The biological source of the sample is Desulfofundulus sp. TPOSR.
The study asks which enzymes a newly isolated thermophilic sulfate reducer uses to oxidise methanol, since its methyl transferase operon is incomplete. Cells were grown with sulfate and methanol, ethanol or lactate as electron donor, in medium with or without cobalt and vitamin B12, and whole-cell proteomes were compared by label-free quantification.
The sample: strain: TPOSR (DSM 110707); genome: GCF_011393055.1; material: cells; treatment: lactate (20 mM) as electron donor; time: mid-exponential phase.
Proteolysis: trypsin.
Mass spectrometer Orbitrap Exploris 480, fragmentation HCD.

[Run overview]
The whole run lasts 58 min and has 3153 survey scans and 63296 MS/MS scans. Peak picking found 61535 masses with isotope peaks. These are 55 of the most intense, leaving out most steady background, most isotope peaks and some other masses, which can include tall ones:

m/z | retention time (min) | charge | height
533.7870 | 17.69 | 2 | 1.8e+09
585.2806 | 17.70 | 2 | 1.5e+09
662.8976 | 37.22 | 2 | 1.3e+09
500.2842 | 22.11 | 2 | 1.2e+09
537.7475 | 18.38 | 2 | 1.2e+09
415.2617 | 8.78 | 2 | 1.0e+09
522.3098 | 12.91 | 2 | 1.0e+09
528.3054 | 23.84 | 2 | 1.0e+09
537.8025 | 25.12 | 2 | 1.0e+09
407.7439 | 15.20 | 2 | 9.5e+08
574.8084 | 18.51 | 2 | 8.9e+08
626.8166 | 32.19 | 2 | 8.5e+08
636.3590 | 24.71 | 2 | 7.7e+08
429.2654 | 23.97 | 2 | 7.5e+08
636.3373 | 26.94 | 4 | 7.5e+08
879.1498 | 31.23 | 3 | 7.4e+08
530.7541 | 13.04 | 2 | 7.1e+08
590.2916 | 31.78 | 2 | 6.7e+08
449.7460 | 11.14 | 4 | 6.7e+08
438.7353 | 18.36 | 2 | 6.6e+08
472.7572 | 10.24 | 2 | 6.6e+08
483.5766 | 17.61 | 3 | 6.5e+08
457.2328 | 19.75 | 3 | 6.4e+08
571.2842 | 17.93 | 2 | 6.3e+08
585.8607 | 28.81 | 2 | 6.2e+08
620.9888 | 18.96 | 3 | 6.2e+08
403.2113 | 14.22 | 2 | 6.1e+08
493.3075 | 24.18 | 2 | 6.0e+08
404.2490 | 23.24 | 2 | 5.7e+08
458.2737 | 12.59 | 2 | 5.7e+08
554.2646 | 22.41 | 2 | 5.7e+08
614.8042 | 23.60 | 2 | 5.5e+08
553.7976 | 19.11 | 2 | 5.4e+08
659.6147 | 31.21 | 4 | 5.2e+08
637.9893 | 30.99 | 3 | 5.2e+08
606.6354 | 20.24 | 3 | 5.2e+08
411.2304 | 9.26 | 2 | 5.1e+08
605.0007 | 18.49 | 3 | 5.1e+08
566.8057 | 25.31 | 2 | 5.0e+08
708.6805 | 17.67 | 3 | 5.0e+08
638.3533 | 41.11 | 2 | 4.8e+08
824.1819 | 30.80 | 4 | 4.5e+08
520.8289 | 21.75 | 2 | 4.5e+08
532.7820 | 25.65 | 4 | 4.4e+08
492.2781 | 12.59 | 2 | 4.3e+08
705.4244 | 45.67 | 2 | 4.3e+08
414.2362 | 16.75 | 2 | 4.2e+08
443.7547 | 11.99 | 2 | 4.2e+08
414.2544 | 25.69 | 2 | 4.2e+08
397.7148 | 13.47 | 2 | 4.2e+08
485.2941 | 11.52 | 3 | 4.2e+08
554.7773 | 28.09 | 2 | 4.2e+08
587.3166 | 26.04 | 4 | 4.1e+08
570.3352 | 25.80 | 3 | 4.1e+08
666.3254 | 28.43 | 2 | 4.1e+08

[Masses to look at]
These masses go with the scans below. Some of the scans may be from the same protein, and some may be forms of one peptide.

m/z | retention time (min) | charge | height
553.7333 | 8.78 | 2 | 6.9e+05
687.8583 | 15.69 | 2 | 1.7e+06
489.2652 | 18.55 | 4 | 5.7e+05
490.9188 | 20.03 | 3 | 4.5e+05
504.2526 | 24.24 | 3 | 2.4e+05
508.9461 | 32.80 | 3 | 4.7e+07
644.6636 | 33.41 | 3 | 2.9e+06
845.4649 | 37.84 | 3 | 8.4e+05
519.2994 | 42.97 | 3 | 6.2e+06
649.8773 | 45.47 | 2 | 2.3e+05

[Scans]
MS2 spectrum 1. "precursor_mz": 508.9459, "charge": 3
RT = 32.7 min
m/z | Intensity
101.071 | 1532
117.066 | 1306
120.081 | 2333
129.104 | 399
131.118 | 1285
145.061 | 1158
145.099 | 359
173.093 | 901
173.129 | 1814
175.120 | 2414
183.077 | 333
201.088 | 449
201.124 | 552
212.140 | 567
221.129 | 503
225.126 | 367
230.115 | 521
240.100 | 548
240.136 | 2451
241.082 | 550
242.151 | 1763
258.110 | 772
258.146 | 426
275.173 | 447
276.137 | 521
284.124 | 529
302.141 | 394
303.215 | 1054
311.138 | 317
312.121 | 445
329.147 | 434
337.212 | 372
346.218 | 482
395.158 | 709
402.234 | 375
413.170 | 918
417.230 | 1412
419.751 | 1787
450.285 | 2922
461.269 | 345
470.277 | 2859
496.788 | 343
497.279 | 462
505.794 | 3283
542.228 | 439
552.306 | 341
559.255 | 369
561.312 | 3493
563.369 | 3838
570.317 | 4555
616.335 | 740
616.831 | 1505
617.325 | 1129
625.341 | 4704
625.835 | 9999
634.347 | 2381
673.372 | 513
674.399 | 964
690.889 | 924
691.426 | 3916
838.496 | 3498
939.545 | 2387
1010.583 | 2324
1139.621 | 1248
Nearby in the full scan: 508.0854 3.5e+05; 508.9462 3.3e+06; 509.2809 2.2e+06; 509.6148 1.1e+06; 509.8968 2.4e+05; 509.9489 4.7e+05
Hits:
  GSLQEATFQLFKR | almost certain
Peaks accounted for:
y1	175.120
y2	303.215
y3	450.285
y4	563.369
y5	691.426
y5^2	346.218
y6	838.496
y6^2	419.751
y7	939.545
y7^2	470.277
y8	1010.583
y8^2	505.794
y9	1139.621
y9^2	570.317
y10^2	634.347
y11^2	690.889
b2	145.061
b3	258.146
y5-NH3	674.399
y7-H2O^2	461.269
y8-H2O^2	496.788
y8-NH3^2	497.279
y9-H2O^2	561.312
y10-H2O^2	625.341
y10-NH3^2	625.835
b3-H2O	240.136
a2	117.066
internal AT-CO	145.099
internal AT	173.093
internal SL-CO	173.129
internal EA-H2O	183.077
internal EA	201.088
internal SL	201.124
internal QE-CO	230.115
internal QE-H2O	240.100
internal LQ	242.151
internal QE	258.110
internal FQ	276.137
internal QEA-H2O	311.138
internal QEA	329.147
immonium Q	101.071
immonium F	120.081

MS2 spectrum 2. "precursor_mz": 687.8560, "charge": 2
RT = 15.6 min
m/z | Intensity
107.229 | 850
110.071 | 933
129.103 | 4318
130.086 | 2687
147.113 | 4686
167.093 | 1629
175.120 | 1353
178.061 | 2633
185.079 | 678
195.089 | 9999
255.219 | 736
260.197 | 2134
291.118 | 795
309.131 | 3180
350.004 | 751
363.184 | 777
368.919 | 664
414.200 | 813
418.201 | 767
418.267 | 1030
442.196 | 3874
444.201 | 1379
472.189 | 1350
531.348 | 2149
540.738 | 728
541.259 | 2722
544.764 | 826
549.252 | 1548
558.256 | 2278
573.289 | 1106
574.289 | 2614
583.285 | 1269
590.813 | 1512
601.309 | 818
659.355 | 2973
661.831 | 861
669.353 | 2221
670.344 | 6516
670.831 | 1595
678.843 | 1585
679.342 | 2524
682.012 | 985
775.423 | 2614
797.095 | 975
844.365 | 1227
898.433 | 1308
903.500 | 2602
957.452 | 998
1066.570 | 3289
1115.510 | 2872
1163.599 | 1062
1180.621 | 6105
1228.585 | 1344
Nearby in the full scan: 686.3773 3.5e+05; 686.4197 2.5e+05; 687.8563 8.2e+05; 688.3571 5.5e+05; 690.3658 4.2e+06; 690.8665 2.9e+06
Hits:
  GHNYKEDLSAIK | almost certain
Peaks accounted for:
y1	147.113
y2	260.197
y4	418.267
y5	531.348
y7	775.423
y8	903.500
y9	1066.570
y10	1180.621
y10^2	590.813
y11^2	659.355
b2	195.089
b3	309.131
b4	472.189
b7	844.365
b8	957.452
b10	1115.510
b10^2	558.256
b11	1228.585
y1-H2O	129.103
y1-NH3	130.086
y10-NH3	1163.599
b3-H2O	291.118
b10-H2O^2	549.252
a2	167.093
a4	444.201
precursor-H2O^2	678.843
precursor-NH3^2	679.342
immonium H	110.071

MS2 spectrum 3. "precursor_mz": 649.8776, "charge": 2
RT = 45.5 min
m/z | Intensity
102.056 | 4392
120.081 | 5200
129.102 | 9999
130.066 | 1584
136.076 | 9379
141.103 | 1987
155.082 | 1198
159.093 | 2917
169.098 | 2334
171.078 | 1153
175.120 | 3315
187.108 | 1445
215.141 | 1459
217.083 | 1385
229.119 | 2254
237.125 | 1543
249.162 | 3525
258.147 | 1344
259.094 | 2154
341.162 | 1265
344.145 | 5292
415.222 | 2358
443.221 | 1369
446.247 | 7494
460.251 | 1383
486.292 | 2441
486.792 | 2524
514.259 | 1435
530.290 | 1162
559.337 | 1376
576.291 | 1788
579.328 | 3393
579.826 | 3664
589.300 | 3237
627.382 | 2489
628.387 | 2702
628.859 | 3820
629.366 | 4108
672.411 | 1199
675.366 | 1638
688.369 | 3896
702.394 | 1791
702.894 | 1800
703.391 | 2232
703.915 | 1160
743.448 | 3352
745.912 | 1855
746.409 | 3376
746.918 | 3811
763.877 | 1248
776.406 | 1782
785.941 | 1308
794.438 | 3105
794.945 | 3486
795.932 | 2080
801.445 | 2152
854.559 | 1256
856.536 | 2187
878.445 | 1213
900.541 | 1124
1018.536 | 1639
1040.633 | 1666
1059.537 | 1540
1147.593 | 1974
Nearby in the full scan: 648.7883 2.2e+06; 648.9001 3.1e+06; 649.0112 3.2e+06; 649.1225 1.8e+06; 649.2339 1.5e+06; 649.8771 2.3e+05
Hits:
  LDDVLALLPAMK | highly likely
Peaks accounted for:
y4	446.247
y5	559.337
y6	672.411
y7	743.448
y8	856.536
b2	229.119
b3	344.145
b4	443.221
y1-H2O	129.102
a4	415.222

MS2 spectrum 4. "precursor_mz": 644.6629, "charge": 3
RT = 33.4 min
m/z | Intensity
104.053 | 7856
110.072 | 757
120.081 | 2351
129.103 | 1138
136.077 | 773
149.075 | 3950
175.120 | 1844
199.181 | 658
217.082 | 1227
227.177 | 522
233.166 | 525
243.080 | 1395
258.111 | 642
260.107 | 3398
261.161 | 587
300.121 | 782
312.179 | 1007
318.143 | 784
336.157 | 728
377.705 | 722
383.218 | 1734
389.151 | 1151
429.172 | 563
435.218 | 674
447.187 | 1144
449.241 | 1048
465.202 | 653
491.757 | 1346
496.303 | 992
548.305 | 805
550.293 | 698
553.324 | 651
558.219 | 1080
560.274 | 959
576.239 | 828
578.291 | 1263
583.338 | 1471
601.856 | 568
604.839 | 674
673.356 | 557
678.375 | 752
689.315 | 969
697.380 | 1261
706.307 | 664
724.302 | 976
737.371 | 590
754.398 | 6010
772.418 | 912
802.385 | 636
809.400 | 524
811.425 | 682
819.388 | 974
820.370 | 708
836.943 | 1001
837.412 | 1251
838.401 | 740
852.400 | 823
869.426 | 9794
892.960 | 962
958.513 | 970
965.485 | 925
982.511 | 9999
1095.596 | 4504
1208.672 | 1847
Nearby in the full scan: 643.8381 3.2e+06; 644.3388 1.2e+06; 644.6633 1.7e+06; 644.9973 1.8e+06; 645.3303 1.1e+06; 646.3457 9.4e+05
Hits:
  MQESTFLILDGNSLAHR | almost certain
Peaks accounted for:
y1	175.120
y2	312.179
y3	383.218
y4	496.303
y5	583.338
y6	697.380
y7	754.398
y7^2	377.705
y8	869.426
y8^2	435.218
y9	982.511
y9^2	491.757
y10	1095.596
y10^2	548.305
y11	1208.672
y11^2	604.839
y12^2	678.375
y14^2	772.418
y15^2	836.943
b2	260.107
b3	389.151
b6	724.302
y7-NH3	737.371
y8-NH3	852.400
y9-NH3	965.485
b2-NH3	243.080
b7-NH3	820.370
internal LI-CO	199.181
internal ES	217.082
internal LI	227.177
internal FL-CO	233.166
internal QE	258.111
internal FL	261.161
internal STF	336.157
internal STFL	449.241
internal ESTF	465.202
immonium M	104.053
immonium H	110.072
immonium F	120.081

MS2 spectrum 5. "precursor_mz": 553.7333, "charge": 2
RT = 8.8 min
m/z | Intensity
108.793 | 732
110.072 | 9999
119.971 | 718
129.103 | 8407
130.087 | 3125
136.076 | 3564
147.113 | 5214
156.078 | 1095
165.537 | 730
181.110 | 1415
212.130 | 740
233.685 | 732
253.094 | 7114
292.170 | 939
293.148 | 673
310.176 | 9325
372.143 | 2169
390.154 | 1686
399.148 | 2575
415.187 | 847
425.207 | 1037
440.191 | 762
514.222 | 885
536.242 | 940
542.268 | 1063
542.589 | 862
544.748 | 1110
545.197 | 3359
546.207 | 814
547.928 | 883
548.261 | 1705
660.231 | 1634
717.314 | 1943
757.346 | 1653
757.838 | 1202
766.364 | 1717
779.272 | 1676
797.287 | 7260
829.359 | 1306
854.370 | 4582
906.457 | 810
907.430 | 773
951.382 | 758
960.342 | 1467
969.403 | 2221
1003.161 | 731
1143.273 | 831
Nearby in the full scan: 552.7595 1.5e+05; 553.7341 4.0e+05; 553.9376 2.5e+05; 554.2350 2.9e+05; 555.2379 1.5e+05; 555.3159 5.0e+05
Hits:
  HDHYEDYK | almost certain
Peaks accounted for:
y1	147.113
y2	310.176
y3	425.207
y5	717.314
y6	854.370
y7	969.403
b2	253.094
b3	390.154
b6	797.287
b6^2	399.148
b7	960.342
y1-H2O	129.103
y1-NH3	130.087
y2-NH3	293.148
y4-H2O	536.242
y7-H2O	951.382
b3-H2O	372.143
b6-H2O	779.272
immonium H	110.072
immonium Y	136.076

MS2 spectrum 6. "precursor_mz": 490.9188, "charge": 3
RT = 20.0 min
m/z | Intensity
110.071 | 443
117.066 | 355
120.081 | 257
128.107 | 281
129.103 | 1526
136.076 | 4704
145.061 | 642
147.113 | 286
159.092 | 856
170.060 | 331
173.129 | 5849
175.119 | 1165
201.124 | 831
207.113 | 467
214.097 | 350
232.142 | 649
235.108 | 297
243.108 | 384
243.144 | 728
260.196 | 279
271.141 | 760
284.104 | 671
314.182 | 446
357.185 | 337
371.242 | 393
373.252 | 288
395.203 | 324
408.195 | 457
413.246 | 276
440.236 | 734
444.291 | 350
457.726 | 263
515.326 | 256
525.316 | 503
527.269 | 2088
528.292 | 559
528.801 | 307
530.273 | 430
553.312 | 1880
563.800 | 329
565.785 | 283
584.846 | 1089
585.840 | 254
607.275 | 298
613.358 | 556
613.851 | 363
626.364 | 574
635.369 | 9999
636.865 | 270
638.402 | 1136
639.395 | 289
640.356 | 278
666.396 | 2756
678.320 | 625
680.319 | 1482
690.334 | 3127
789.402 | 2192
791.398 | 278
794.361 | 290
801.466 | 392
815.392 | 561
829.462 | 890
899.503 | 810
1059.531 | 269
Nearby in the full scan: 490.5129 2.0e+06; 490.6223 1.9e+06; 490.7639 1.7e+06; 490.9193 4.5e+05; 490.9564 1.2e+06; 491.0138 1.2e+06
Hits:
  SGAELVVHAYPDGR | almost certain
Peaks accounted for:
y1	175.119
y2	232.142
y5	607.275
y6	678.320
y7	815.392
y7^2	408.195
y8^2	457.726
y10^2	563.800
b2	145.061
y4-NH3^2	214.097
a2	117.066
immonium H	110.071
immonium Y	136.076
Probably co-isolated: AERPVIYAGGGVVYSGAHR [z=4] - y4 440.236, y5 527.269, b5 553.312, b6 666.396, y6 690.334, y7 789.402, b7 829.462, y11 1059.531

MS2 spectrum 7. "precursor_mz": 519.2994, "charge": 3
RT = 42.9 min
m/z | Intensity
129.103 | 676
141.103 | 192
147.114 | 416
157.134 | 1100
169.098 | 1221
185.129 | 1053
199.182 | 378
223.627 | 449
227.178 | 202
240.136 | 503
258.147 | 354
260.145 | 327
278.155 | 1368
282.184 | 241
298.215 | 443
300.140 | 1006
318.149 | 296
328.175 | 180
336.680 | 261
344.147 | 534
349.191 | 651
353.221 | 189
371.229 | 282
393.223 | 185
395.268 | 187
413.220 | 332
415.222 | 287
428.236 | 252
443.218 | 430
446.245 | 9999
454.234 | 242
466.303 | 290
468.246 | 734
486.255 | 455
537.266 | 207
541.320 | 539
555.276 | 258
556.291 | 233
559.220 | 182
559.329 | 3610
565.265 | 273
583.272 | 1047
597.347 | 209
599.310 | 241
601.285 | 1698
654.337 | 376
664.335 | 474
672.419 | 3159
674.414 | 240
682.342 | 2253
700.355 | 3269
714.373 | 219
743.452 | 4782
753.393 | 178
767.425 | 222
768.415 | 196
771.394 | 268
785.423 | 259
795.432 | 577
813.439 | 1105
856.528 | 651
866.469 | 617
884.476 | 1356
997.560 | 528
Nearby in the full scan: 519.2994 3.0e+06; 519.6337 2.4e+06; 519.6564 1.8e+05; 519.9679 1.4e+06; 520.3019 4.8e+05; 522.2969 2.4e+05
Relative to scan 3, the neutral mass is about 257.14 Da heavier. The peaks in common include scan 3's y4, y5, y6, y7 and y8. Shifted by that mass: that scan's b2 to 486.255 (b4 here), b3 to 601.285 (b5 here), b4 to 700.355 (b6 here).
Hits:
  EKLDDVLALLPAMK | almost certain
Peaks accounted for:
y1	147.114
y2	278.155
y3	349.191
y4	446.245
y4^2	223.627
y5	559.329
y6	672.419
y7	743.452
y8	856.528
b2	258.147
b3	371.229
b4	486.255
b5	601.285
b6	700.355
b7	813.439
b8	884.476
b9	997.560
y1-H2O	129.103
y2-H2O	260.145
y4-H2O	428.236
b2-H2O	240.136
b3-H2O	353.221
b4-H2O	468.246
b5-H2O	583.272
b6-H2O	682.342
b7-H2O	795.432
b8-H2O	866.469
internal PA-CO	141.103
internal LA-CO	157.134
internal PA	169.098
internal LA	185.129
internal LL-CO	199.182
internal LL	227.178
internal LPA	282.184
internal LAL	298.215
internal PAM	300.140
internal LDD	344.147
internal ALLP	395.268
internal LPAM	413.220
internal LDDV	443.218

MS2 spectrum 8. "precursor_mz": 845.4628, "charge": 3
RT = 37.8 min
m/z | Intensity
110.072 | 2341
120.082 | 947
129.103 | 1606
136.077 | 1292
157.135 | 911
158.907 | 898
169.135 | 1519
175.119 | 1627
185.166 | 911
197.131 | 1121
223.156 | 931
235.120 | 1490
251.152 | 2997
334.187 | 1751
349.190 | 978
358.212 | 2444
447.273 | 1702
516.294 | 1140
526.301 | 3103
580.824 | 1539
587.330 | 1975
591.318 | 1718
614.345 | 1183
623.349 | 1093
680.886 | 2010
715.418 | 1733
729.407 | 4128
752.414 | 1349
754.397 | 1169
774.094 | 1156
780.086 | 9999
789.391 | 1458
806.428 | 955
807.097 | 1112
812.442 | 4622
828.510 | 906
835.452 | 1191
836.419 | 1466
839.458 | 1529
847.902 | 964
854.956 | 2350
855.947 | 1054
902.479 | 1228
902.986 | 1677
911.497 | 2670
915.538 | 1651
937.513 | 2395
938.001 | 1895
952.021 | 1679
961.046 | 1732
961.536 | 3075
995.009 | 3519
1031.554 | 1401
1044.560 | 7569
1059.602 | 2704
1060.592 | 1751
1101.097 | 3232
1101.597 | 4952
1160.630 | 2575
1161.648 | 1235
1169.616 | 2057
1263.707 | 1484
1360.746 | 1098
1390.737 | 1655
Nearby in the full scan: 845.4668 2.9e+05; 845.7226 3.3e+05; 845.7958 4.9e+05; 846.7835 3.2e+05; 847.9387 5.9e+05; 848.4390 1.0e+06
Hits:
  VPHLVDAIADLTETGSSLKANNLR | almost certain
Peaks accounted for:
y1	175.119
y4	516.294
y5	587.330
y6	715.418
y6^2	358.212
y7	828.510
y8	915.538
y10	1059.602
y11	1160.630
y11^2	580.824
y13	1390.737
y14^2	752.414
y18^2	937.513
y19^2	995.009
y20^2	1044.560
y21^2	1101.097
y22^2	1169.616
y22^3	780.086
y23^3	812.442
b2	197.131
b3	334.187
b4	447.273
b10	1031.554
b12^2	623.349
b12-H2O^2	614.345
a2	169.135
precursor-H2O^3	839.458
internal HL-CO	223.156
internal PH	235.120
internal HL	251.152
immonium H	110.072
y21^2 13C	1101.597

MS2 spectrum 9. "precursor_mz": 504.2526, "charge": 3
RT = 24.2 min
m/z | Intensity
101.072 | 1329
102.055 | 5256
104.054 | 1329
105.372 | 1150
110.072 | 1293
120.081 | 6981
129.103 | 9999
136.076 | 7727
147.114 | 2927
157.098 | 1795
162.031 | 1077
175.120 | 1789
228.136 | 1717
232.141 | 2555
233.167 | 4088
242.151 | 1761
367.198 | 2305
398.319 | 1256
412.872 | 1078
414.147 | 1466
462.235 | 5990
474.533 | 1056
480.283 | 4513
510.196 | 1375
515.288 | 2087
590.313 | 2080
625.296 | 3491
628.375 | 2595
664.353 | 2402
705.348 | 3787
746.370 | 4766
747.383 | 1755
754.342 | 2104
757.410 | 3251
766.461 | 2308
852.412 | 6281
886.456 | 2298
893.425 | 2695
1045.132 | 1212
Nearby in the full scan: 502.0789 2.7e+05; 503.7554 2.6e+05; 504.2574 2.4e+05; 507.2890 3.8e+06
Hits:
  KGISELEEYTEGR | almost certain
Peaks accounted for:
y1	175.120
y2	232.141
y4	462.235
y5	625.296
y6	754.342
b5	515.288
b6	628.375
b7	757.410
b8	886.456
immonium E	102.055
immonium Y	136.076

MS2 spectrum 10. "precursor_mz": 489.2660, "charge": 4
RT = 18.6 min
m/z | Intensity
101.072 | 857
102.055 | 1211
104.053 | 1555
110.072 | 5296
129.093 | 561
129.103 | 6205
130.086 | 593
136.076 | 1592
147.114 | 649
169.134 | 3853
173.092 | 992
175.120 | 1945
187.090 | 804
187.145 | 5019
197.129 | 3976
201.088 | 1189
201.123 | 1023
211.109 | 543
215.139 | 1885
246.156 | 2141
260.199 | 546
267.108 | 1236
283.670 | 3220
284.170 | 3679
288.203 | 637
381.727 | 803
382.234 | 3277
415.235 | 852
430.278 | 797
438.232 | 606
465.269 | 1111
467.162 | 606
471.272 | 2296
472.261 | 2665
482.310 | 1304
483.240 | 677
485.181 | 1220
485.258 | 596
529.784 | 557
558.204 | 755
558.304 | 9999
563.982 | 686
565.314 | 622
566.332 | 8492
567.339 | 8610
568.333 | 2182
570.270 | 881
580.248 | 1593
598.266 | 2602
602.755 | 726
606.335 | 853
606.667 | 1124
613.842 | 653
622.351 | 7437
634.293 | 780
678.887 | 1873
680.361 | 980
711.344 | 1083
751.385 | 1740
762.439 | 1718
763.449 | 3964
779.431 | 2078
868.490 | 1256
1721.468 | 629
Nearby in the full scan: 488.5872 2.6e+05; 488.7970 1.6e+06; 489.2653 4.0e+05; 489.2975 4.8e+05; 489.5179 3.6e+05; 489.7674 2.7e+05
Hits:
  HEMSLIKGEYQRPPLR | almost certain
Peaks accounted for:
y1	175.120
y2	288.203
y4	482.310
y7^2	465.269
y8^2	529.784
y9^2	558.304
y10^2	622.351
y10^3	415.235
y11^2	678.887
y15^3	606.335
b2	267.108
b4	485.181
b5	598.266
b6	711.344
y10-NH3^2	613.842
b4-H2O	467.162
b5-H2O	580.248
a5	570.270
immonium Q	101.072
immonium E	102.055
immonium M	104.053
immonium H	110.072
immonium Y	136.076
y15^3 13C	606.667

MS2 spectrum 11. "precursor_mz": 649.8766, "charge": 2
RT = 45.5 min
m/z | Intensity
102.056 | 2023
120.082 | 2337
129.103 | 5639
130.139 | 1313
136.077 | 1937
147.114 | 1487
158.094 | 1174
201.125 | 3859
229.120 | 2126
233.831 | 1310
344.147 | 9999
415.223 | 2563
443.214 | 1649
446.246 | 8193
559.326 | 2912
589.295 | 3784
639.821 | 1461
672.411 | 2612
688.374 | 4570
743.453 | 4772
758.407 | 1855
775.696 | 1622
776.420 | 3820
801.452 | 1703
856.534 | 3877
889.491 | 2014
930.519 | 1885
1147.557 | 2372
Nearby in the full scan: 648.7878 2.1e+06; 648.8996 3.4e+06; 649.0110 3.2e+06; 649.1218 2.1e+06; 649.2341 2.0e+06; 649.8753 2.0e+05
The same precursor as scan 3 and at about the same time. Shared peaks include scan 3's b2, b3, b4, y4, y5, y6, y7 and y8.
Hits:
  LDDVLALLPAMK | almost certain
Peaks accounted for:
y1	147.114
y4	446.246
y5	559.326
y6	672.411
y7	743.453
y8	856.534
b2	229.120
b3	344.147
b4	443.214
y1-H2O	129.103
a2	201.125
a4	415.223

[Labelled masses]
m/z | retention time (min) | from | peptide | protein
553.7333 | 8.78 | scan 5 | HDHYEDYK | polA
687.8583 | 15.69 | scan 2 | GHNYKEDLSAIK | Uncharacterized membrane-anchored protein (A0A1M6I6V6)
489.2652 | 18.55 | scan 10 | HEMSLIKGEYQRPPLR | Uncharacterized membrane-anchored protein (A0A1M6I6V6)
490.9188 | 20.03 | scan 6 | SGAELVVHAYPDGR | Uncharacterized membrane-anchored protein (A0A1M6I6V6)
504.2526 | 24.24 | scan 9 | KGISELEEYTEGR | polA
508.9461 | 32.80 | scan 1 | GSLQEATFQLFKR | hisG
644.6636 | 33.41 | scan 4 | MQESTFLILDGNSLAHR | polA
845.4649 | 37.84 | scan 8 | VPHLVDAIADLTETGSSLKANNLR | hisG
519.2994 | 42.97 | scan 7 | EKLDDVLALLPAMK | hisG
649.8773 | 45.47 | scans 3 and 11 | LDDVLALLPAMK | hisG

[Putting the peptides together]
- Scans 1, 3, 7, 8 and 11: 4 peptides of ATP phosphoribosyltransferase (hisG, A0A6N7ITV0, Desulfofundulus thermobenzoicus). These scans cover residues 10-22, 150-173 and 227-240 of its 289 residues.
- Scans 2, 6 and 10: 3 peptides of Uncharacterized membrane-anchored protein (SAMN02745219_02224, A0A1M6I6V6, Desulfofundulus thermosubterraneus). These scans cover residues 146-161, 175-186 and 230-243 of its 373 residues.
- Scans 4, 5 and 9: 3 peptides of DNA polymerase I (polA, A0A1M6FAG6, Desulfofundulus thermosubterraneus). These scans cover residues 1-17, 68-75 and 153-165 of its 888 residues.